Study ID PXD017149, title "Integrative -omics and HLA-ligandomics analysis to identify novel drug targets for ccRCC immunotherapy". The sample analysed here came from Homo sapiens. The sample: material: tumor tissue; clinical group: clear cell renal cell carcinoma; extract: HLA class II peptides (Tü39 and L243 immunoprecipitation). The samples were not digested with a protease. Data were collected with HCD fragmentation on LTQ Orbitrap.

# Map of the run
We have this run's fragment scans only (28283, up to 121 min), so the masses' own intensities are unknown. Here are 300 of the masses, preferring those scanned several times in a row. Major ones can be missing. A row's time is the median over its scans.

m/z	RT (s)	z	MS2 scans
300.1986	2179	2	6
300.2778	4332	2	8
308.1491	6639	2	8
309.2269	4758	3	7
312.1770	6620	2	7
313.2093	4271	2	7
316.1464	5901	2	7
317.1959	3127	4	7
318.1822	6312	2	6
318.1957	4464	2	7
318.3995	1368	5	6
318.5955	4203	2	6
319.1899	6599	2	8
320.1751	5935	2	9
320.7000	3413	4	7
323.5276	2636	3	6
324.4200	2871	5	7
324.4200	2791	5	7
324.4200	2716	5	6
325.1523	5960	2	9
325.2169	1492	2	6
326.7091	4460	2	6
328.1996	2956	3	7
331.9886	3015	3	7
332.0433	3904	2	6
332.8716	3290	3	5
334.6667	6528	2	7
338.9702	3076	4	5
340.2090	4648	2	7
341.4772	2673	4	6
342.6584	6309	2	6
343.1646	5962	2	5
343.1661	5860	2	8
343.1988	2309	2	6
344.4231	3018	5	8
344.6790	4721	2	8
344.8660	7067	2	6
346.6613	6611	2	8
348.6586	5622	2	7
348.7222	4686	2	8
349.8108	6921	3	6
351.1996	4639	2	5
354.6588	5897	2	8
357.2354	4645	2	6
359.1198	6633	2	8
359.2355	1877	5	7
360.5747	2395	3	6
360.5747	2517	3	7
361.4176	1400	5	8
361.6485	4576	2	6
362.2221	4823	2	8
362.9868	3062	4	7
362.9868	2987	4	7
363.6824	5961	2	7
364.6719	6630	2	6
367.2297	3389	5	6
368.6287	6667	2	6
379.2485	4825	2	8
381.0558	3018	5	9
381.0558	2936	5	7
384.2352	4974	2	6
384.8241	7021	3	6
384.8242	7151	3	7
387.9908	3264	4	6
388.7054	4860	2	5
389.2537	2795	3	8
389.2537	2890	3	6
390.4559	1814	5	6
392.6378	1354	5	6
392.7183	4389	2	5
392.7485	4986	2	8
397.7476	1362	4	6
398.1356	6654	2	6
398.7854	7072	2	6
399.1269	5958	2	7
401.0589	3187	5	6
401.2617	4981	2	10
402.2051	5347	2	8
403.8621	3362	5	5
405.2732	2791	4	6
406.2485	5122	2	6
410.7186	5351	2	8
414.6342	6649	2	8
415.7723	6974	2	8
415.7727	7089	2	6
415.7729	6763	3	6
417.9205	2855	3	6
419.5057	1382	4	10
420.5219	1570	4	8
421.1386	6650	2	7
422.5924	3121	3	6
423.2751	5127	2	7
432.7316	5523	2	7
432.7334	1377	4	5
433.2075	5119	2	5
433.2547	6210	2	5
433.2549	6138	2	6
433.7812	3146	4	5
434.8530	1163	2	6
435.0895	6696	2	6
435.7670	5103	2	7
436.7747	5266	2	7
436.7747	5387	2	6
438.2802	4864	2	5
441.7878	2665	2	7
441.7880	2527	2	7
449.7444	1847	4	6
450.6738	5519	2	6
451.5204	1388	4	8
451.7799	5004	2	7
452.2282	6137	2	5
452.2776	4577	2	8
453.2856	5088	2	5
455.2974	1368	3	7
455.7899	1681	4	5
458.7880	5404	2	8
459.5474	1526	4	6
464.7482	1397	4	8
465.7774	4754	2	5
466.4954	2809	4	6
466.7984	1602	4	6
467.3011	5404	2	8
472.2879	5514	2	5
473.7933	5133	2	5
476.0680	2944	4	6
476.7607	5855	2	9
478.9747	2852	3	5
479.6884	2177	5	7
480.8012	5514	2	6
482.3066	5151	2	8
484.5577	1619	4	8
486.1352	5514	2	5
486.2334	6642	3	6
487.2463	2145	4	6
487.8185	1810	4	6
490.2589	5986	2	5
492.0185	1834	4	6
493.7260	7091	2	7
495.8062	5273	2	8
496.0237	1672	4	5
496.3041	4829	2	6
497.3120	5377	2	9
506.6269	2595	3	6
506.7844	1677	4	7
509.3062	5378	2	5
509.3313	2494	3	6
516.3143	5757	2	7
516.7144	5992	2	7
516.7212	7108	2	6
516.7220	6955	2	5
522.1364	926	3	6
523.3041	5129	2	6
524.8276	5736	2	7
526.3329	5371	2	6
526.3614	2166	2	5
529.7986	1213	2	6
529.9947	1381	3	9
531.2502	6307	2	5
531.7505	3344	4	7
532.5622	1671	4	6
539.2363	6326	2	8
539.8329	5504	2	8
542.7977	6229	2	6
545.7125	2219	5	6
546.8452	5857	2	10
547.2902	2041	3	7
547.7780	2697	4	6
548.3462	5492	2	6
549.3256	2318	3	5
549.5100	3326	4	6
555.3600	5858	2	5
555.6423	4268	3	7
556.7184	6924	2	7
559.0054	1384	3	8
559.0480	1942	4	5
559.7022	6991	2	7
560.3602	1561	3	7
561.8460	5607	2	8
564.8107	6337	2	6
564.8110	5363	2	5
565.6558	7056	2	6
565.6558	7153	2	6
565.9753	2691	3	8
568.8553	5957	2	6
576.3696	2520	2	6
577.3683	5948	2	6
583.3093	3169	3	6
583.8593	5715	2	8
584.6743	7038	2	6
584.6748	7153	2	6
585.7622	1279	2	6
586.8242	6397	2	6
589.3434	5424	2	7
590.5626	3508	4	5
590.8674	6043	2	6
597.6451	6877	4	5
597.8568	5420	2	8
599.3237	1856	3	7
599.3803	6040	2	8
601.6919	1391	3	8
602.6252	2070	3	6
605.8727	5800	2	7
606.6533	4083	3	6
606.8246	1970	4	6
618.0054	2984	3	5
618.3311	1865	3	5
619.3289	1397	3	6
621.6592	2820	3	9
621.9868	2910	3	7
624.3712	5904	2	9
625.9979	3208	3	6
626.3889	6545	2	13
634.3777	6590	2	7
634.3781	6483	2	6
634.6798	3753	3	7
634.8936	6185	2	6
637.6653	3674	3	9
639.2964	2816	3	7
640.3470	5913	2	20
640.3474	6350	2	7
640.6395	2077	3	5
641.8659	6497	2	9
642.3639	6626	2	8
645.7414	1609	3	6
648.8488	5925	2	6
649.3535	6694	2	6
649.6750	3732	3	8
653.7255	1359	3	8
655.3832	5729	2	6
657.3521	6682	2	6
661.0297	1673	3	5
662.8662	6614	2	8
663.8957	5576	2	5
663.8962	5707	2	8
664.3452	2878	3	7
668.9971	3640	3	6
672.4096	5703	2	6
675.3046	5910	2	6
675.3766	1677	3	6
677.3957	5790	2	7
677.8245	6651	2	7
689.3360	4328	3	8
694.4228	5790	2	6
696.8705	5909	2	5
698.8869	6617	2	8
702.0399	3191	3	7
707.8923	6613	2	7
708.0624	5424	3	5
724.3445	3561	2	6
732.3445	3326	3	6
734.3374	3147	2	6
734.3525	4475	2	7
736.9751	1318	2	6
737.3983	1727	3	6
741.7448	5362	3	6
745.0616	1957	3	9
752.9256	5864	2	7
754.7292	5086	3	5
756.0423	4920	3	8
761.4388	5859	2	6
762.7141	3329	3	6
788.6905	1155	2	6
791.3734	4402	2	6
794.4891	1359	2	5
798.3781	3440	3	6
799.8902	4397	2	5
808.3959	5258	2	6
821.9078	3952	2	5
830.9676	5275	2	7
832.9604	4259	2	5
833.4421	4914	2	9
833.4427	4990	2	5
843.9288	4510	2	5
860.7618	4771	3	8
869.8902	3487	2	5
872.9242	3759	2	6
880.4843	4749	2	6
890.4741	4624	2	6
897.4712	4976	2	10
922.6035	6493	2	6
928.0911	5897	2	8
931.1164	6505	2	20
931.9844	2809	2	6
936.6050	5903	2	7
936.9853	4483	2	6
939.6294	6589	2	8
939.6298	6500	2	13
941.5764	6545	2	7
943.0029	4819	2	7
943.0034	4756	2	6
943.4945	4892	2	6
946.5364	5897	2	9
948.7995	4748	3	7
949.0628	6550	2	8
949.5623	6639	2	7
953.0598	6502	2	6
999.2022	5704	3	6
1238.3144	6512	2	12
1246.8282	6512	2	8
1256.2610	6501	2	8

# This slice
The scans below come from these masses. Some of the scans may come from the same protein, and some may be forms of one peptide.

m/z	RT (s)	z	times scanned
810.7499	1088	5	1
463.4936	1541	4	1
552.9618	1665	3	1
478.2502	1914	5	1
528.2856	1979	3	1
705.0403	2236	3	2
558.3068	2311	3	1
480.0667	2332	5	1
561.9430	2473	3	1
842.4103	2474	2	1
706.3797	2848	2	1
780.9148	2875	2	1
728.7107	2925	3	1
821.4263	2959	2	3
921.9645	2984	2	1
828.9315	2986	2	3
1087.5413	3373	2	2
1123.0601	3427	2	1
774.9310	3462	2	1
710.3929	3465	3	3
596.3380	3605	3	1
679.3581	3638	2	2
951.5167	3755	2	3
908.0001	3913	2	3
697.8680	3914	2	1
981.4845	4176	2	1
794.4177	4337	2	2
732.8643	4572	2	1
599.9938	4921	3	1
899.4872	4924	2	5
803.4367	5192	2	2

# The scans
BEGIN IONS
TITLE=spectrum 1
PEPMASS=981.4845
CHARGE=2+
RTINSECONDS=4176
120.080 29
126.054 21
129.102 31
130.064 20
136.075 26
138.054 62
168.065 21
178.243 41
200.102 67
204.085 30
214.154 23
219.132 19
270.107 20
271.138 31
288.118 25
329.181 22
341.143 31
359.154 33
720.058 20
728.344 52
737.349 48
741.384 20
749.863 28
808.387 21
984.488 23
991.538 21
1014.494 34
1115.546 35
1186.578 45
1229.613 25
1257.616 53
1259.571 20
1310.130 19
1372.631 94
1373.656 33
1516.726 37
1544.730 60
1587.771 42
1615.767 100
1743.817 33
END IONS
Sequence: LNEDLRSWTAADTAAQIS [secure]
From: HLA class I histocompatibility antigen, alpha chain G (HLA-G, P17693)
Identified fragments:
- 1615.767: b15
- 1372.631: b12
- 200.102: internal-AQ
- 1544.730: b14
- 1257.616: b11
- 728.344: b13-H2O++
- 737.349: b13++
- 1186.578: b10
- 1587.771: y15-H2O
- 1516.726: a14
- 1115.546: b9
- 1014.494: b8
- 359.154: internal-TAAD
- 1743.817: b16
- 271.138: internal-AAQ
- 1229.613: a11
- 288.118: internal-ADT
- 329.181: a3
- 808.387: b15++
- 270.107: internal-ADT-H2O
- 741.384: b6
- 219.132: y2

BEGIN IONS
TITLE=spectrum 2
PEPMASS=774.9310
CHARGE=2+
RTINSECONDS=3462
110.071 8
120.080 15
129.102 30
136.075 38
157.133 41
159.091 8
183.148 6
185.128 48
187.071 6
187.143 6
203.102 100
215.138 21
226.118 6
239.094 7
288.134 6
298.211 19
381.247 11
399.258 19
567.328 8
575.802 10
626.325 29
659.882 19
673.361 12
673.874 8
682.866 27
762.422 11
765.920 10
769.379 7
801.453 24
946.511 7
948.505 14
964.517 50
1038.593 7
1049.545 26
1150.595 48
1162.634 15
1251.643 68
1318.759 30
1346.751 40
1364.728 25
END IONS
Sequence: AIITWYKRGGSLPS [secure]
From: Basement membrane-specific heparan sulfate proteoglycan core protein (HSPG2, P98160)
Identified fragments:
- 203.102: y2
- 1251.643: y11
- 964.517: y9
- 1150.595: y10
- 185.128: b2
- 157.133: a2
- 1346.751: b12
- 136.075: imm. Y
- 1318.759: a12
- 626.325: y11++
- 682.866: y12++
- 1364.728: y12
- 801.453: y8
- 215.138: internal-IT
- 298.211: b3
- 399.258: b4
- 673.361: y7
- 381.247: b4-H2O
- 765.920: precursor-H2O++
- 575.802: y10++
- 567.328: b5-H2O
- 159.091: imm. W
- 673.874: b12++
- 946.511: y9-H2O
- 187.143: internal-IT-CO
- 288.134: internal-TW

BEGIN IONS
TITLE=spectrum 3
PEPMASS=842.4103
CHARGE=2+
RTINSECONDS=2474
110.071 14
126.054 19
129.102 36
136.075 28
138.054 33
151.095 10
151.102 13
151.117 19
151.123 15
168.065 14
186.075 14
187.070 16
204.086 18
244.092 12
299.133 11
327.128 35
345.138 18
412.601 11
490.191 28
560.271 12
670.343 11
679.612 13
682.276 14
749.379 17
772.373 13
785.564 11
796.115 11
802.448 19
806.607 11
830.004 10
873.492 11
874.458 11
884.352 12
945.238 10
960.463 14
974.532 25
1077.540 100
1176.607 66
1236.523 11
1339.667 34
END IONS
Sequence: DAGTYVCTATNRQGKV [secure]
From: Basement membrane-specific heparan sulfate proteoglycan core protein (HSPG2, P98160)
Identified fragments:
- 1077.540: y10
- 1176.607: y11
- 327.128: b4-H2O
- 1339.667: y12
- 490.191: b5-H2O
- 136.075: imm. Y
- 974.532: y9
- 802.448: y7
- 345.138: b4
- 749.379: y14++
- 187.070: b2
- 244.092: b3
- 1236.523: b12-NH3
- 873.492: y8
- 670.343: y12++

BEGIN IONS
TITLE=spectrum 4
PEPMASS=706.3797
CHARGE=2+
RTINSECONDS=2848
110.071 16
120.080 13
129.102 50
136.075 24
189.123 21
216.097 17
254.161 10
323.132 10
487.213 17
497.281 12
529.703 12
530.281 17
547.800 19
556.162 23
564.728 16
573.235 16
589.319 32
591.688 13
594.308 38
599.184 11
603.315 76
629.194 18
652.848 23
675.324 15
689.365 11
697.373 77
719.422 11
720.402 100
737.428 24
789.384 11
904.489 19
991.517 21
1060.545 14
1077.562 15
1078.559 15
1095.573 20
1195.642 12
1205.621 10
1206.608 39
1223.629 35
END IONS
Sequence: QPIRIEPSSSQVA [probable]
From: Basement membrane-specific heparan sulfate proteoglycan core protein (HSPG2, P98160)
Identified fragments:
- 720.402: b6-NH3
- 697.373: precursor-H2O++
- 603.315: b11-H2O++
- 1206.608: b11-NH3
- 1223.629: b11
- 737.428: b6
- 652.848: b12-H2O++
- 189.123: y2
- 991.517: b9-NH3
- 1095.573: b10
- 904.489: b8-NH3
- 216.097: internal-SQ
- 487.213: internal-PSSSQ
- 675.324: y7
- 1078.559: b10-NH3
- 1077.562: b10-H2O
- 1195.642: a11
- 719.422: b6-H2O
- 1205.621: b11-H2O

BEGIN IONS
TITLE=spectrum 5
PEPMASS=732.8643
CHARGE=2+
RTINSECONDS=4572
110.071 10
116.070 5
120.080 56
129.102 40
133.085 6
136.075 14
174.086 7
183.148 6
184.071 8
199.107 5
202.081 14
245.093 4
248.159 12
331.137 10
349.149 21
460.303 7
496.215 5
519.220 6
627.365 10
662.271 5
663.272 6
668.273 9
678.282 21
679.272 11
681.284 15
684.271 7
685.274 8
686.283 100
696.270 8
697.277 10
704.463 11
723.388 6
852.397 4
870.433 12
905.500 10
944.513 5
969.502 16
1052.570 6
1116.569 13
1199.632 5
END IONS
Sequence: NSFFVM(ox)TNFLKT [probable]
From: P2X purinoceptor 7 (P2RX7, Q99572)
Identified fragments:
- 120.080: imm. F
- 349.149: b3
- 969.502: y8
- 202.081: b2
- 1116.569: y9
- 870.433: y7
- 248.159: y2
- 331.137: b3-H2O
- 905.500: y8-CH4SO
- 184.071: b2-H2O
- 174.086: a2
- 1052.570: y9-CH4SO
- 1199.632: y10-CH4SO
- 496.215: b4

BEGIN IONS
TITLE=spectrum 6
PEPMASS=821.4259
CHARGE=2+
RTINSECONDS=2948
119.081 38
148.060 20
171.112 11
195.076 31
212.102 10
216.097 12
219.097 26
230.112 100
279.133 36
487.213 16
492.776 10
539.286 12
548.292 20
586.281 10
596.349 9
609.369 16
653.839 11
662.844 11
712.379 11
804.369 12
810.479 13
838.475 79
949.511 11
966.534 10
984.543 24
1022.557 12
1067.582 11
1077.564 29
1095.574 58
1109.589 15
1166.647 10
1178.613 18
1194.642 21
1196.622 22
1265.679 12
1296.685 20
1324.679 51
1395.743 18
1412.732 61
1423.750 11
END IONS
Sequence: TQPIRIEPSSSQVAE [secure]
From: Basement membrane-specific heparan sulfate proteoglycan core protein (HSPG2, P98160)
Identified fragments:
- 230.112: b2
- 838.475: b7
- 1412.732: y13
- 1324.679: b12
- 219.097: y2
- 1196.622: b11
- 1296.685: a12
- 148.060: y1
- 1178.613: b11-H2O
- 609.369: internal-PIRIE
- 487.213: internal-PSSSQ
- 1109.589: b10
- 810.479: a7
- 1022.557: b9
- 216.097: internal-SQ
- 804.369: y8
- 712.379: b13++
- 662.844: b12++
- 1423.750: b13
- 171.112: internal-VA
- 653.839: b12-H2O++
- 586.281: internal-PSSSQV
- 212.102: b2-H2O
- 596.349: b5

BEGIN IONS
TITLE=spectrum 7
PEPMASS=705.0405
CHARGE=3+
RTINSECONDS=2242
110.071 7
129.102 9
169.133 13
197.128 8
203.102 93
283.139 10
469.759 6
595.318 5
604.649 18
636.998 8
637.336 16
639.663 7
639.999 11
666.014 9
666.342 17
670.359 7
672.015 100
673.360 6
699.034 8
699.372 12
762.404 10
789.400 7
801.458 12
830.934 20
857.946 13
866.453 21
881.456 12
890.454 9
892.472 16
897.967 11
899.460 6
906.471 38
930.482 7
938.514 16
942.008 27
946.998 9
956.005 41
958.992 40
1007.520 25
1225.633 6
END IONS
Sequence: VPGQAHAQVTWHKRGGSLPS [secure]
From: Basement membrane-specific heparan sulfate proteoglycan core protein (HSPG2, P98160)
Identified fragments:
- 672.015: y19+++
- 203.102: y2
- 956.005: b18++
- 958.992: y18++
- 1007.520: y19++
- 866.453: y16++
- 830.934: y15++
- 938.514: y9
- 857.946: y16-NH3++
- 169.133: a2
- 801.458: y8
- 699.372: precursor-H2O+++ M+1
- 639.999: y18+++ M+1
- 283.139: internal-PGQ
- 762.404: y14++
- 946.998: b18-H2O++
- 890.454: b17-H2O++
- 699.034: precursor-H2O+++
- 197.128: b2
- 110.071: imm. H
- 930.482: y17++
- 639.663: y18+++
- 789.400: b8
- 899.460: b17++
- 673.360: y7
- 469.759: y9++
- 1225.633: y11

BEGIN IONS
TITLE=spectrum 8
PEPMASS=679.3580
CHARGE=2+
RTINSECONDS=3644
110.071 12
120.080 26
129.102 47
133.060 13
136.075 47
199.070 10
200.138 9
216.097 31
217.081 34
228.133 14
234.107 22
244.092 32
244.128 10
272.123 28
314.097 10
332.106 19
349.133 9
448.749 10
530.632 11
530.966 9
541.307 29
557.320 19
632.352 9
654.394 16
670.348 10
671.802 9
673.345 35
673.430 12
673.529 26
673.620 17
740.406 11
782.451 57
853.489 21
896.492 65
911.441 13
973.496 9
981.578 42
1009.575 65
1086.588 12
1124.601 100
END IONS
Sequence: DGVLRIQNLDQS [secure]
From: Basement membrane-specific heparan sulfate proteoglycan core protein (HSPG2, P98160)
Identified fragments:
- 1124.601: b10
- 896.492: b8
- 1009.575: b9
- 782.451: b7
- 981.578: a9
- 217.081: y2-NH3
- 244.092: internal-DQ
- 216.097: y2-H2O
- 541.307: b5
- 272.123: b3
- 234.107: y2
- 332.106: y3-NH3
- 654.394: b6
- 228.133: internal-NL
- 1086.588: y9
- 448.749: b8++
- 244.128: a3
- 670.348: precursor-H2O++
- 349.133: y3
- 200.138: internal-NL-CO
- 973.496: y8

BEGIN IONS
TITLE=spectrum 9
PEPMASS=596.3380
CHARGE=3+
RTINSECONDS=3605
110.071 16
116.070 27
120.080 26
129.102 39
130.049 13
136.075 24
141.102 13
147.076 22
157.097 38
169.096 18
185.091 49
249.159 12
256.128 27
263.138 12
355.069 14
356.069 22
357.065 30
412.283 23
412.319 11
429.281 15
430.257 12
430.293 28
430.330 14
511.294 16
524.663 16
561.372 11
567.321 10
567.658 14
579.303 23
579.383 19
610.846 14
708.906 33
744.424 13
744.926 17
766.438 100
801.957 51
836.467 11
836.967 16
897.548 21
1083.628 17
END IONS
Sequence: SPAPTIHWSKLRSPLP [probable]
From: Basement membrane-specific heparan sulfate proteoglycan core protein (HSPG2, P98160)
Identified fragments:
- 766.438: y13++
- 801.957: y14++
- 185.091: b2
- 157.097: a2
- 708.906: y12-H2O++
- 256.128: b3
- 116.070: y1
- 897.548: y8
- 169.096: internal-PA
- 1083.628: y9
- 511.294: y13+++
- 110.071: imm. H
- 836.967: b15++ M+1
- 610.846: y10++
- 567.658: y15+++ M+1
- 141.102: internal-PA-CO
- 836.467: b15++
- 567.321: y15+++

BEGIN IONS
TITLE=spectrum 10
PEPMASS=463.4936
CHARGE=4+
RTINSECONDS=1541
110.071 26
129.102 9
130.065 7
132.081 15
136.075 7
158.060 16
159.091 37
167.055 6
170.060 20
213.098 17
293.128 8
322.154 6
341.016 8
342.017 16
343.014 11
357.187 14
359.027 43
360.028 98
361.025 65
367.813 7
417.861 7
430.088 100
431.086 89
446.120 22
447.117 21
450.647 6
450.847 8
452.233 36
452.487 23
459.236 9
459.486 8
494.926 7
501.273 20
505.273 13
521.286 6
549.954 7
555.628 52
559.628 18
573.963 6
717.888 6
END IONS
Sequence: WYKRGGSLPARHQTHG [probable]
From: Basement membrane-specific heparan sulfate proteoglycan core protein (HSPG2, P98160)
Identified fragments:
- 555.628: y15+++
- 159.091: imm. W
- 452.233: y8++
- 110.071: imm. H
- 501.273: y14+++
- 213.098: y2
- 459.236: precursor-NH3++++
- 459.486: precursor-NH3++++ M+1
- 136.075: imm. Y
- 322.154: a2

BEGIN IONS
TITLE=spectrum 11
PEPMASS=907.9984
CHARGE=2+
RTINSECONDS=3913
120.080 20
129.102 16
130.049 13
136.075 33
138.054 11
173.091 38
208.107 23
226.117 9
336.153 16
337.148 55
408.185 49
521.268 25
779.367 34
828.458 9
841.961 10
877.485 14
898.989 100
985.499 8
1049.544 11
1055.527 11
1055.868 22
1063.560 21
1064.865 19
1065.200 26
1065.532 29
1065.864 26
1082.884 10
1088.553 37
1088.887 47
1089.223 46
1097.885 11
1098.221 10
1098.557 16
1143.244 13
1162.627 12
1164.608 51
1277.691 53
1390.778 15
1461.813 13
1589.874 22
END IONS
Sequence: QPQAIITWYKRGGSLP [probable]
From: Basement membrane-specific heparan sulfate proteoglycan core protein (HSPG2, P98160)
Identified fragments:
- 898.989: precursor-H2O++
- 337.148: b3-NH3
- 1277.691: y11
- 1164.608: y10
- 408.185: b4-NH3
- 136.075: imm. Y
- 521.268: b5-NH3
- 208.107: b2-H2O
- 1589.874: y14
- 1063.560: y9
- 1390.778: y12
- 877.485: y8
- 1461.813: y13
- 226.117: b2

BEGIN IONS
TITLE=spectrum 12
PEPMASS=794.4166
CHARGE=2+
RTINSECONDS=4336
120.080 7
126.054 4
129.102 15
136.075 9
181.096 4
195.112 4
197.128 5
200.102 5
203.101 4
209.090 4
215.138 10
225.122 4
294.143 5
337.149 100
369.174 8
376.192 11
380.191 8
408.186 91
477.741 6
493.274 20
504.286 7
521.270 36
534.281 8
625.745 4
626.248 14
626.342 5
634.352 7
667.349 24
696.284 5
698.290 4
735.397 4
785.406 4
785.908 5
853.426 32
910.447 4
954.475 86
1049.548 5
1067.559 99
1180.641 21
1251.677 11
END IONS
Sequence: (pyro)-QPQAIITWYKRGGS [secure]
From: Basement membrane-specific heparan sulfate proteoglycan core protein (HSPG2, P98160)
Identified fragments:
- 337.149: b3
- 1067.559: y9
- 408.186: b4
- 954.475: y8
- 521.270: b5
- 853.426: y7
- 667.349: y6
- 1180.641: y10
- 493.274: a5
- 1251.677: y11
- 376.192: y4
- 215.138: internal-IT
- 136.075: imm. Y
- 380.191: a4
- 534.281: y9++
- 634.352: b6
- 504.286: y5
- 477.741: y8++
- 626.342: y11++
- 200.102: internal-QA
- 785.908: precursor-NH3++
- 1049.548: y9-H2O
- 197.128: internal-IT-H2O
- 785.406: precursor-H2O++
- 209.090: b2
- 735.397: b7
- 181.096: a2

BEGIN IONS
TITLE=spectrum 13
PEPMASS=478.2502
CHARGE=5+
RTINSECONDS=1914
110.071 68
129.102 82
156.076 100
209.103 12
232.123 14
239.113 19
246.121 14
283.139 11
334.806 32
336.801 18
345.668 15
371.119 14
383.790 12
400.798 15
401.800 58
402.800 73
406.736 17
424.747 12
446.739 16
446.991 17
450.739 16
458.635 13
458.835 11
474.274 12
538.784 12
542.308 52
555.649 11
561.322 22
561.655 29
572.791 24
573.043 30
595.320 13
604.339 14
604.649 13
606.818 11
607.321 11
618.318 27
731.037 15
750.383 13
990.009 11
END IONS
Sequence: VPGQAHAQVTWHKRGGSLPSHH [uncertain]
From: Basement membrane-specific heparan sulfate proteoglycan core protein (HSPG2, P98160), if the peptide is right
Identified fragments:
- 156.076: y1
- 110.071: imm. H
- 239.113: y4++
- 731.037: y20+++
- 750.383: y13++
- 607.321: y11++ M+1
- 606.818: y11++
- 283.139: internal-PGQ

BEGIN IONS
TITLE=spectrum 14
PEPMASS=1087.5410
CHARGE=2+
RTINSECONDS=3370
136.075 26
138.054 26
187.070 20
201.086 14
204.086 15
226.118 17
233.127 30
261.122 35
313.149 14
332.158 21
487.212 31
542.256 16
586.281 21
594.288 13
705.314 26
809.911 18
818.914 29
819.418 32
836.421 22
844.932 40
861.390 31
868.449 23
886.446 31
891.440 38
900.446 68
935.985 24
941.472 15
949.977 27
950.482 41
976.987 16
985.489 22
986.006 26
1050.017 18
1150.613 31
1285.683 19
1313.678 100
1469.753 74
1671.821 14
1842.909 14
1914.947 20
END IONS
Sequence: YPAGSTQPIRIEPSSSQVAEG [probable]
From: Basement membrane-specific heparan sulfate proteoglycan core protein (HSPG2, P98160)
Identified fragments:
- 1313.678: b12
- 1469.753: y14
- 900.446: b17++
- 950.482: b18++ M+1
- 891.440: b17-H2O++
- 261.122: b2
- 487.212: internal-PSSSQ
- 861.390: y9
- 233.127: a2
- 949.977: b18++
- 705.314: b7
- 136.075: imm. Y
- 836.421: b16++
- 985.489: b19++
- 332.158: b3
- 586.281: internal-PSSSQV
- 187.070: y2-H2O
- 1285.683: a12
- 1050.017: b20++
- 226.118: internal-QP
- 976.987: b19-NH3++
- 542.256: internal-PAGSTQ
- 941.472: b18-NH3++
- 201.086: internal-AE
- 1842.909: y18
- 1671.821: b16
- 313.149: internal-PAGS

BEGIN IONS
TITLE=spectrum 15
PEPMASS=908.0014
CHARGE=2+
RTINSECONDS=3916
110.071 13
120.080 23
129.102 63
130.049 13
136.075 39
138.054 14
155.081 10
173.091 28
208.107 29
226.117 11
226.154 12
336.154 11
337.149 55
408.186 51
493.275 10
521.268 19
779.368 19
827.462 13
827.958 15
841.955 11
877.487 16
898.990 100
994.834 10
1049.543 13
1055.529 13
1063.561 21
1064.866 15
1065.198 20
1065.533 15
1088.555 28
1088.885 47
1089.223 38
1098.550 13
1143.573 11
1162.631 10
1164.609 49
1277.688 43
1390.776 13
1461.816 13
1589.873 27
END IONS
Same precursor as scan 11 and at about the same time. Recurring here: scan 11's b2, y8, y9, y10, y11, y12, y13 and y14.
Sequence: QPQAIITWYKRGGSLP [probable]
From: Basement membrane-specific heparan sulfate proteoglycan core protein (HSPG2, P98160)
Identified fragments:
- 898.990: precursor-H2O++
- 337.149: b3-NH3
- 408.186: b4-NH3
- 1164.609: y10
- 1277.688: y11
- 136.075: imm. Y
- 208.107: b2-H2O
- 1589.873: y14
- 1063.561: y9
- 521.268: b5-NH3
- 877.487: y8
- 1390.776: y12
- 1461.816: y13
- 226.117: b2
- 841.955: b15-NH3++

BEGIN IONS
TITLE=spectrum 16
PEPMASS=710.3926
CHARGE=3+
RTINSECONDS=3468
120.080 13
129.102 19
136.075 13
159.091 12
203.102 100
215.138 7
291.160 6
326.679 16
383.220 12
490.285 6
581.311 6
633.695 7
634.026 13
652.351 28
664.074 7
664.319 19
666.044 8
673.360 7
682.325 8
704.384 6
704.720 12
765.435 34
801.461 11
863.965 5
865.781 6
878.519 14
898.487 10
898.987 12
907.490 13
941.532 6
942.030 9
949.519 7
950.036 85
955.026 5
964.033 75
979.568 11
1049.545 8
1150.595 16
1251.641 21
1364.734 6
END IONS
Compared with scan 2, the neutral mass is about 580.31 Da heavier. Recurring here: that scan's y2, y7, y8, y10, y11 and y12. Moved by the same mass, divided by the ion's charge: that scan's b2 to 765.435 (b7 here), b3 to 878.519 (b8 here), b4 to 979.568 (b9 here), b12++ to 964.033 (b17++ here).
Sequence: ARQPQAIITWYKRGGSLPS [secure]
From: Basement membrane-specific heparan sulfate proteoglycan core protein (HSPG2, P98160)
Identified fragments:
- 203.102: y2
- 964.033: b17++
- 765.435: b7
- 652.351: b6
- 1251.641: y11
- 1150.595: y10
- 326.679: b6++
- 878.519: b8
- 907.490: b16++
- 136.075: imm. Y
- 898.987: b16-H2O++ M+1
- 159.091: imm. W
- 383.220: b7++
- 704.720: precursor-NH3+++
- 979.568: b9
- 801.461: y8
- 898.487: b16-H2O++
- 215.138: internal-IT
- 673.360: y7
- 581.311: b5
- 490.285: b9++
- 1364.734: y12
- 291.160: b5++
- 704.384: precursor-H2O+++
- 955.026: b17-H2O++

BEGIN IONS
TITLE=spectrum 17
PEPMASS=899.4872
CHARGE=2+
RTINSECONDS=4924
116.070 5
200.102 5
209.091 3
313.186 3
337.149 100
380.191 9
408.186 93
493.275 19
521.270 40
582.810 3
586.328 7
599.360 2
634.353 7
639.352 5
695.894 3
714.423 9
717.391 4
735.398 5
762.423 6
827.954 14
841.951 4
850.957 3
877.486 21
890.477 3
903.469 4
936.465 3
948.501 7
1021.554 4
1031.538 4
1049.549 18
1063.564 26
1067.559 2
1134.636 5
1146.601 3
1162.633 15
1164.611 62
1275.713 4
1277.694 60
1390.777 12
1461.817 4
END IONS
Relative to scan 11, this peptide measures about 17.02 Da lighter. Shared peaks include that scan's y8, y9, y10, y11, y12 and y13. Shifted by that mass: that scan's b2 to 209.091.
Sequence: (pyro)-QPQAIITWYKRGGSLP [secure]
From: Basement membrane-specific heparan sulfate proteoglycan core protein (HSPG2, P98160)
Identified fragments:
- 337.149: b3
- 408.186: b4
- 1164.611: y10
- 1277.694: y11
- 521.270: b5
- 1063.564: y9
- 877.486: y8
- 493.275: a5
- 1390.777: y12
- 714.423: y7
- 380.191: a4
- 586.328: y6
- 634.353: b6
- 735.398: b7
- 639.352: y11++
- 200.102: internal-QA
- 116.070: y1
- 903.469: b8-H2O
- 717.391: b7-H2O
- 841.951: b15++
- 1461.817: y13
- 695.894: y12++
- 890.477: precursor-H2O++
- 209.091: b2
- 582.810: y10++
- 313.186: internal-QAI
- 1146.601: y10-H2O

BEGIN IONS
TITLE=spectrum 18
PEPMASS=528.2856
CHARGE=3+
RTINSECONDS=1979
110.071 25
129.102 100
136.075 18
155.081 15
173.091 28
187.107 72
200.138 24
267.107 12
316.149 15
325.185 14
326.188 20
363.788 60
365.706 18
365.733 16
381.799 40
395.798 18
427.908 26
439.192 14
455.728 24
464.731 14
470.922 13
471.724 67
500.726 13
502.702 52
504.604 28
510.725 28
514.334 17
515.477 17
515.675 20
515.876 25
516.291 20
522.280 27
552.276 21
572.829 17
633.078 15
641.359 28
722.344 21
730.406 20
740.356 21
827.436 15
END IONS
Sequence: ATEHLSTLSEKAKPA [secure]
From: Apolipoprotein A-I (APOA1, P02647)
Identified fragments:
- 187.107: y2
- 504.604: y14+++
- 173.091: b2
- 641.359: y12++
- 522.280: precursor-H2O+++
- 427.908: y12+++
- 110.071: imm. H
- 740.356: b7
- 552.276: b5
- 722.344: b7-H2O
- 516.291: y10++
- 730.406: y7
- 365.706: y7++
- 514.334: y5
- 572.829: y11++
- 155.081: b2-H2O
- 439.192: b4
- 470.922: y13+++

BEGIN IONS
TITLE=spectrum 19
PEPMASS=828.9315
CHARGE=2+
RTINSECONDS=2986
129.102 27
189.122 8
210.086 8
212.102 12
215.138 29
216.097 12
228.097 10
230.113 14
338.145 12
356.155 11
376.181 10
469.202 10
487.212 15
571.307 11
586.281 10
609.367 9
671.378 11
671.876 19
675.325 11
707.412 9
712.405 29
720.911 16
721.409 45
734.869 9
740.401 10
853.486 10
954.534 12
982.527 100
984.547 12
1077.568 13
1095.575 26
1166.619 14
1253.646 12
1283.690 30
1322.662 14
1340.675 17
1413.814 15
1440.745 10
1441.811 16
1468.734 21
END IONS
Relative to scan 4, this peptide measures about 245.10 Da heavier. Shared peaks include that scan's y2 and y7. Moved by the same mass: scan 4's b6 to 982.527 (b9 here), b10 to 1340.675 (b13 here), b11 to 1468.734 (b14 here).
Sequence: GSTQPIRIEPSSSQVA [secure]
From: Basement membrane-specific heparan sulfate proteoglycan core protein (HSPG2, P98160)
Identified fragments:
- 982.527: b9
- 1283.690: y12
- 712.405: a7
- 1468.734: b14
- 1340.675: b13
- 487.212: internal-PSSSQ
- 1322.662: b13-H2O
- 1166.619: b11
- 230.113: internal-TQ
- 216.097: internal-SQ
- 954.534: a9
- 1253.646: b12
- 212.102: internal-TQ-H2O
- 675.325: y7
- 356.155: b4-H2O
- 853.486: b8
- 1440.745: a14
- 228.097: b3-H2O
- 740.401: b7
- 586.281: internal-PSSSQV
- 609.367: internal-PIRIE
- 734.869: b14++
- 189.122: y2

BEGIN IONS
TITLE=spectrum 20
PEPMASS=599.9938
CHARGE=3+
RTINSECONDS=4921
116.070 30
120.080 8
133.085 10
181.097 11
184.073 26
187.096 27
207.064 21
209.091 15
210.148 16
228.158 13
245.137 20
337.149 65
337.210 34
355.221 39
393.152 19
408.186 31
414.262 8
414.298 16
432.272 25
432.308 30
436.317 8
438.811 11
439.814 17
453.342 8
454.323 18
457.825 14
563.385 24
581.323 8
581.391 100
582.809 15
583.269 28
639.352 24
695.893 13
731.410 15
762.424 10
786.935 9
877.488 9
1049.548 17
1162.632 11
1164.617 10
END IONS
Same neutral mass as scan 17, at another charge and at about the same time. Recurring here: that scan's b3, b4, y1, y8, y10, y10++, y11++ and y12++.
Sequence: (pyro)-QPQAIITWYKRGGSLP [probable]
From: Basement membrane-specific heparan sulfate proteoglycan core protein (HSPG2, P98160)
Identified fragments:
- 337.149: b3
- 408.186: b4
- 116.070: y1
- 639.352: y11++
- 209.091: b2
- 731.410: y13++
- 582.809: y10++
- 695.893: y12++
- 181.097: a2
- 1164.617: y10
- 877.488: y8
- 786.935: y14-NH3++

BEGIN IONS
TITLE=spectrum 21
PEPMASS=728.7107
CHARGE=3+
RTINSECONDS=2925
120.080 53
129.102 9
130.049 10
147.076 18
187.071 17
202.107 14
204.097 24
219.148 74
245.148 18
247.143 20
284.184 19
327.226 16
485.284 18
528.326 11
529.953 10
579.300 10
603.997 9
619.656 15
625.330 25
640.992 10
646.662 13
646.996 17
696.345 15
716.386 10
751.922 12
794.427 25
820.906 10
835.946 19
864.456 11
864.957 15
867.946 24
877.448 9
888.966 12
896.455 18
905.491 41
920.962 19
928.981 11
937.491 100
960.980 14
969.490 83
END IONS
Sequence: unknown

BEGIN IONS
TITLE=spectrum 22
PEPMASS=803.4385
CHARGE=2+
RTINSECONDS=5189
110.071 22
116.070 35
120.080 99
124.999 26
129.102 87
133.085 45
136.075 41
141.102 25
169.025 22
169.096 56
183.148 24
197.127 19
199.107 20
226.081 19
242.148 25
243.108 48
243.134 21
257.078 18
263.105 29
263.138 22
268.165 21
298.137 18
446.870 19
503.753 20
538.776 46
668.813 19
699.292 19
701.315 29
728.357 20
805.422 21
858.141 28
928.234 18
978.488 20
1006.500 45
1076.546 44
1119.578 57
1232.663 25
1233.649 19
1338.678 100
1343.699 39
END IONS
Sequence: IPGFKFDNSLINQI [probable]
From: Lysyl oxidase homolog 2 (LOXL2, Q9Y4K0)
Identified fragments:
- 120.080: imm. F
- 1119.578: b10
- 1006.500: b9
- 242.148: y2-H2O
- 1232.663: b11
- 183.148: a2
- 243.134: y2-NH3
- 805.422: b7
- 268.165: b3
- 503.753: b9++

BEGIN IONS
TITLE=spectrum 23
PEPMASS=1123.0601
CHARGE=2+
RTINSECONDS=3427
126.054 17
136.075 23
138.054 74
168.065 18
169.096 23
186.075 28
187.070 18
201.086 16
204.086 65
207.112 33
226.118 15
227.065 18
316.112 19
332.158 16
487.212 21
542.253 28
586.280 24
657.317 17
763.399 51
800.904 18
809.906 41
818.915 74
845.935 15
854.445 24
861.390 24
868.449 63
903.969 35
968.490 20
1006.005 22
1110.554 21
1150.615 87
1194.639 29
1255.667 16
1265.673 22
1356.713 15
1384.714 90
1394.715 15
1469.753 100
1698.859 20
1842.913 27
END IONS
Against scan 14, the neutral mass is about 71.04 Da heavier. Recurring here: scan 14's y9, y14 and y18. Moved by the same mass: scan 14's b2 to 332.158 (b3 here), b12 to 1384.714 (b13 here).
Sequence: AYPAGSTQPIRIEPSSSQVAEG [probable]
From: Basement membrane-specific heparan sulfate proteoglycan core protein (HSPG2, P98160)
Identified fragments:
- 1469.753: y14
- 1384.714: b13
- 207.112: a2
- 542.253: internal-PAGSTQ
- 1842.913: y18
- 586.280: internal-PSSSQV
- 861.390: y9
- 136.075: imm. Y
- 1006.005: y20++
- 487.212: internal-PSSSQ
- 1698.859: y16
- 187.070: y2-H2O
- 1255.667: b12
- 332.158: b3
- 1356.713: a13
- 226.118: internal-PAG

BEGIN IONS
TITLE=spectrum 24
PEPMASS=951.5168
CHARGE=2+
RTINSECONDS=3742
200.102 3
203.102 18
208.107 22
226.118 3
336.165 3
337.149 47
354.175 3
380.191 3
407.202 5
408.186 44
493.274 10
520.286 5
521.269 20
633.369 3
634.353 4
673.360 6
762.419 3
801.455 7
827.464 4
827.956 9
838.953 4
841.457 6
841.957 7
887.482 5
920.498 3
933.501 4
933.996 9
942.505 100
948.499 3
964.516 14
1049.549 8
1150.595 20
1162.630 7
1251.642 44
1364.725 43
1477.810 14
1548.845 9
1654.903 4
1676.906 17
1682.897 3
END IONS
Compared with scan 15, this peptide measures about 87.03 Da heavier. Recurring here: scan 15's b2. Moved by the same mass: that scan's y8 to 964.516 (y9 here), y9 to 1150.595 (y10 here), y10 to 1251.642 (y11 here), y11 to 1364.725 (y12 here), y12 to 1477.810 (y13 here).
Sequence: QPQAIITWYKRGGSLPS [secure]
From: Basement membrane-specific heparan sulfate proteoglycan core protein (HSPG2, P98160)
Identified fragments:
- 942.505: precursor-H2O++
- 337.149: b3-NH3
- 408.186: b4-NH3
- 1251.642: y11
- 1364.725: y12
- 208.107: b2-H2O
- 521.269: b5-NH3
- 1150.595: y10
- 203.102: y2
- 1676.906: y15
- 964.516: y9
- 1477.810: y13
- 1548.845: y14
- 841.957: b15-NH3++
- 801.455: y8
- 673.360: y7
- 841.457: b15-H2O++
- 520.286: b5-H2O
- 407.202: b4-H2O
- 887.482: y16++
- 634.353: b6-NH3
- 838.953: y15++
- 1682.897: b15-NH3
- 920.498: b8-H2O
- 633.369: b6-H2O
- 200.102: internal-QA
- 336.165: b3-H2O
- 226.118: b2
- 354.175: b3

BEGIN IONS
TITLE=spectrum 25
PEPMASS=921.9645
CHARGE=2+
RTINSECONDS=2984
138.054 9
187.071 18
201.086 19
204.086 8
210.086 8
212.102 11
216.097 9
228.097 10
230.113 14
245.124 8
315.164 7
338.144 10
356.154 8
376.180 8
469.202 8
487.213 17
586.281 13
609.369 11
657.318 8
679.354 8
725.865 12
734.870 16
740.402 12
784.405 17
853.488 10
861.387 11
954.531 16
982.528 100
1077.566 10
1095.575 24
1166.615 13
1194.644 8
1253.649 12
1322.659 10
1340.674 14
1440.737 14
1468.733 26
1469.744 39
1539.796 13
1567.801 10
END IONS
Compared with scan 19, this peptide measures about 186.07 Da heavier. Recurring here: scan 19's b7, b8, b9, b11, b12, b13, b14 and b14++. Shifted by that mass: scan 19's y7 to 861.387 (y9 here), y12 to 1469.744 (y14 here).
Sequence: GSTQPIRIEPSSSQVAEG [secure]
From: Basement membrane-specific heparan sulfate proteoglycan core protein (HSPG2, P98160)
Identified fragments:
- 982.528: b9
- 1469.744: y14
- 1468.733: b14
- 201.086: internal-AE
- 187.071: y2-H2O
- 487.213: internal-PSSSQ
- 784.405: b15++
- 954.531: a9
- 734.870: b14++
- 230.113: internal-TQ
- 1440.737: a14
- 1340.674: b13
- 586.281: internal-PSSSQV
- 1539.796: a15
- 1166.615: b11
- 740.402: b7
- 1253.649: b12
- 725.865: b14-H2O++
- 212.102: internal-TQ-H2O
- 861.387: y9
- 609.369: internal-PIRIE
- 853.488: b8
- 1322.659: b13-H2O
- 1567.801: b15
- 228.097: b3-H2O
- 216.097: internal-SQ
- 356.154: b4-H2O
- 315.164: internal-SQV

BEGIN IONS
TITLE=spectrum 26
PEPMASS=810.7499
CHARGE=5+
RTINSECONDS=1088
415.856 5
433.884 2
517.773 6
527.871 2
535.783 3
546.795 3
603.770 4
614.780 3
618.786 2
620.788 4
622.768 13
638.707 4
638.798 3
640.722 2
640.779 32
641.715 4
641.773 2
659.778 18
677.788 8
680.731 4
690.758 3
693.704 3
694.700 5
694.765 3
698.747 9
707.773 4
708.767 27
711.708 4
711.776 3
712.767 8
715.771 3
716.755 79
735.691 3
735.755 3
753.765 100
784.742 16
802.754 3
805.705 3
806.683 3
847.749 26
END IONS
Sequence: unknown

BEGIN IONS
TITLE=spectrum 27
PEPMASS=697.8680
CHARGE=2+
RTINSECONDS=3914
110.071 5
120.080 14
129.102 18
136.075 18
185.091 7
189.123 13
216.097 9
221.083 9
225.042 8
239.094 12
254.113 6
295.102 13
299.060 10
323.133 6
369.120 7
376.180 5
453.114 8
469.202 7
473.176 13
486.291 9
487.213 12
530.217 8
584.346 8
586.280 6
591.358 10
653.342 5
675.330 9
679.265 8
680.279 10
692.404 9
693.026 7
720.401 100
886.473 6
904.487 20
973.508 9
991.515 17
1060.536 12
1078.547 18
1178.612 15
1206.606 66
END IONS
Compared with scan 4, the neutral mass is about 17.02 Da lighter. Recurring here: that scan's y2 and y7. Shifted by that mass: scan 4's b6 to 720.401, b10 to 1078.547, b11 to 1206.606.
Sequence: (pyro)-QPIRIEPSSSQVA [secure]
From: Basement membrane-specific heparan sulfate proteoglycan core protein (HSPG2, P98160)
Identified fragments:
- 720.401: b6
- 1206.606: b11
- 904.487: b8
- 1078.547: b10
- 991.515: b9
- 1178.612: a11
- 189.123: y2
- 487.213: internal-PSSSQ
- 1060.536: b10-H2O
- 591.358: b5
- 675.330: y7
- 973.508: b9-H2O
- 692.404: a6
- 216.097: internal-SQ
- 185.091: internal-PS
- 586.280: internal-PSSSQV
- 886.473: b8-H2O
- 653.342: b12++

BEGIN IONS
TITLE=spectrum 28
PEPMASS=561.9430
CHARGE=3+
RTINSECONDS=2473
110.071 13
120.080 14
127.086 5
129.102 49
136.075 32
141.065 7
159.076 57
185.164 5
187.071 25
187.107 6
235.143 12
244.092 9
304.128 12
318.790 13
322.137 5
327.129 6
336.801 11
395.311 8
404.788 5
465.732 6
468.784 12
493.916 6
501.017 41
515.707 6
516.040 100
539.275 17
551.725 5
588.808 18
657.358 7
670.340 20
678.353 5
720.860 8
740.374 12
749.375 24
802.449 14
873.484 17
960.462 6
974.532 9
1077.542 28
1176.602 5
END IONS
Same neutral mass as scan 3, at another charge and at about the same time. Recurring here: that scan's b3, y7, y8, y9, y10, y11, y12++ and y14++.
Sequence: DAGTYVCTATNRQGKV [secure]
From: Basement membrane-specific heparan sulfate proteoglycan core protein (HSPG2, P98160)
Identified fragments:
- 159.076: a2
- 136.075: imm. Y
- 1077.542: y10
- 187.071: b2
- 749.375: y14++
- 670.340: y12++
- 588.808: y11++
- 539.275: y10++
- 873.484: y8
- 802.449: y7
- 304.128: internal-GTY-H2O
- 740.374: y14-H2O++
- 244.092: b3
- 974.532: y9
- 720.860: y13++
- 327.129: b4-H2O
- 1176.602: y11
- 322.137: internal-GTY

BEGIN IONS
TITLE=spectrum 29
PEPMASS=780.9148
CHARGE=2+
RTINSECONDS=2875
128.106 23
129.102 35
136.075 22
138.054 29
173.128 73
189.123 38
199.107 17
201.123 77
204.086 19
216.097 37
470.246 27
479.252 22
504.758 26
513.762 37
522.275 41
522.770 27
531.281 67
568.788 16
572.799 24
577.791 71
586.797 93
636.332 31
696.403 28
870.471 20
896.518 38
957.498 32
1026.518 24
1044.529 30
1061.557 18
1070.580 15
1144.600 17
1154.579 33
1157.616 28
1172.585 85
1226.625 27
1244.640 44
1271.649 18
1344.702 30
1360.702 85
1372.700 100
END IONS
Sequence: VTPTVRIESSSSQVA [probable]
From: Basement membrane-specific heparan sulfate proteoglycan core protein (HSPG2, P98160)
Identified fragments:
- 1372.700: b13
- 1360.702: y13
- 201.123: b2
- 173.128: a2
- 1244.640: b12
- 896.518: b8
- 189.123: y2
- 1344.702: a13
- 696.403: internal-PTVRIE
- 1157.616: b11
- 1226.625: b12-H2O
- 572.799: y11-H2O++
- 1144.600: y11-H2O
- 1070.580: b10

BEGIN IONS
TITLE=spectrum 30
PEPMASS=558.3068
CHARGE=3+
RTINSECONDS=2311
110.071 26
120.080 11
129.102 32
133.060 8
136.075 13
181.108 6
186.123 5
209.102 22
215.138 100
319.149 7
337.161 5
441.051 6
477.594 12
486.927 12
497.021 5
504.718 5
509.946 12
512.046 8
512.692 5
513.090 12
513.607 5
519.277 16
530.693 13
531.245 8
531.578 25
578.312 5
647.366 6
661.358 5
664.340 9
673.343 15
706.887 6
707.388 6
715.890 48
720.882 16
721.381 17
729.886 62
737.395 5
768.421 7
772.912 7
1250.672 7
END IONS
Sequence: HAQVTWHKRGGSLPV [probable]
From: Basement membrane-specific heparan sulfate proteoglycan core protein (HSPG2, P98160)
Identified fragments:
- 215.138: y2
- 729.886: b13++
- 110.071: imm. H
- 209.102: b2
- 721.381: b13-H2O++ M+1
- 720.882: b13-H2O++
- 673.343: b12++
- 664.340: b12-H2O++
- 768.421: y14++
- 319.149: b3-H2O
- 181.108: a2
- 337.161: b3

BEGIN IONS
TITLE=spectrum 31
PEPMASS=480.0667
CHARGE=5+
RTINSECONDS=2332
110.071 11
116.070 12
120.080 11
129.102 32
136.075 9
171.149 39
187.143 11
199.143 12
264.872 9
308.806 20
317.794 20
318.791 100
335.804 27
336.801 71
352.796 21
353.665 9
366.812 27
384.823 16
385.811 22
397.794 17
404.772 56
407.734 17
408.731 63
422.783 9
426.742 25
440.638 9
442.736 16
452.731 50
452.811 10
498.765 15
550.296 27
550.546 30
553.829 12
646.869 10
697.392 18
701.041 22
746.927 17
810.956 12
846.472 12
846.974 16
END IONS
Sequence: VVPGQSHAQVTWHKRGGSLPVR [probable]
From: Basement membrane-specific heparan sulfate proteoglycan core protein (HSPG2, P98160)
Identified fragments:
- 452.731: b9++
- 171.149: a2
- 550.296: b6-H2O
- 701.041: y19+++
- 697.392: y12++
- 746.927: y13++
- 846.974: y15++ M+1
- 846.472: y15++
- 553.829: y10++
- 199.143: b2
- 810.956: y14++
- 110.071: imm. H
- 646.869: y11++

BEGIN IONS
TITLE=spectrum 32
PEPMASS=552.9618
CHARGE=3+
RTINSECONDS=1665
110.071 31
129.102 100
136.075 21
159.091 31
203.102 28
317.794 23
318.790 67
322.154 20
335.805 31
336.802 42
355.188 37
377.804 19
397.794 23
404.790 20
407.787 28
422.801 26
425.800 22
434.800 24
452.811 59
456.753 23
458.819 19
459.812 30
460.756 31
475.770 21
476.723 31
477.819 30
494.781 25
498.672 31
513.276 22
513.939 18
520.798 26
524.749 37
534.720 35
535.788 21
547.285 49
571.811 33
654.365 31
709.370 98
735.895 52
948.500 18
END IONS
Sequence: WYKRGGSLPARHQT [uncertain]
From: Basement membrane-specific heparan sulfate proteoglycan core protein (HSPG2, P98160), if the peptide is right
Identified fragments:
- 709.370: y6
- 735.895: y13++
- 547.285: precursor-NH3+++
- 355.188: y6++
- 159.091: imm. W
- 110.071: imm. H
- 654.365: y12++
- 136.075: imm. Y
- 322.154: a2
- 948.500: b8

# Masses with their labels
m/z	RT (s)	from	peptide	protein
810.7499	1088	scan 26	unknown	-
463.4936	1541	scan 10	WYKRGGSLPARHQTHG	HSPG2
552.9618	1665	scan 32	WYKRGGSLPARHQT (uncertain)	HSPG2, if the peptide is right
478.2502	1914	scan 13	VPGQAHAQVTWHKRGGSLPSHH (uncertain)	HSPG2, if the peptide is right
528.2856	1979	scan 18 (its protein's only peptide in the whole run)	ATEHLSTLSEKAKPA	APOA1 (rests on one peptide)
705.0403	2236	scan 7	VPGQAHAQVTWHKRGGSLPS	HSPG2
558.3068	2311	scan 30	HAQVTWHKRGGSLPV	HSPG2
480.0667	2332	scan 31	VVPGQSHAQVTWHKRGGSLPVR	HSPG2
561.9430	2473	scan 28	DAGTYVCTATNRQGKV	HSPG2
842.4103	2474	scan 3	DAGTYVCTATNRQGKV	HSPG2
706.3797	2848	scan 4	QPIRIEPSSSQVA	HSPG2
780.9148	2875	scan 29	VTPTVRIESSSSQVA	HSPG2
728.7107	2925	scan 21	unknown	-
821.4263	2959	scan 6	TQPIRIEPSSSQVAE	HSPG2
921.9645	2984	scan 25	GSTQPIRIEPSSSQVAEG	HSPG2
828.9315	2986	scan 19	GSTQPIRIEPSSSQVA	HSPG2
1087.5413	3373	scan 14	YPAGSTQPIRIEPSSSQVAEG	HSPG2
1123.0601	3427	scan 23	AYPAGSTQPIRIEPSSSQVAEG	HSPG2
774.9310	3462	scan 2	AIITWYKRGGSLPS	HSPG2
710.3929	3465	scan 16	ARQPQAIITWYKRGGSLPS	HSPG2
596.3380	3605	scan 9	SPAPTIHWSKLRSPLP	HSPG2
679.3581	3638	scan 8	DGVLRIQNLDQS	HSPG2
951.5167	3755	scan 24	QPQAIITWYKRGGSLPS	HSPG2
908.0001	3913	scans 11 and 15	QPQAIITWYKRGGSLP	HSPG2
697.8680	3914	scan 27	(pyro)-QPIRIEPSSSQVA	HSPG2
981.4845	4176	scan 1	LNEDLRSWTAADTAAQIS	HLA-G
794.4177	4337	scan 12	(pyro)-QPQAIITWYKRGGS	HSPG2
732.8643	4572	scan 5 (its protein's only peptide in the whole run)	NSFFVM(ox)TNFLKT	P2RX7 (rests on one peptide)
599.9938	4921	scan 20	(pyro)-QPQAIITWYKRGGSLP	HSPG2
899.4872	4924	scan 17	(pyro)-QPQAIITWYKRGGSLP	HSPG2
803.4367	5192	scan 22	IPGFKFDNSLINQI	LOXL2

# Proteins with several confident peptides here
- Scans 2, 3, 4, 6, 7, 8, 9, 10, 11, 12, 14, 15, 16, 17, 19, 20, 23, 24, 25, 27, 28, 29, 30 and 31: 19 peptides of Basement membrane-specific heparan sulfate proteoglycan core protein (HSPG2, P98160). These scans cover residues 2334-2355, 2363-2384, 2435-2449, 2654-2672, 2750-2769, 2958-2973, 3238-3253, 3448-3459 and 3635-3650 of its 4391 residues. Scans 13 and 32 may belong here too.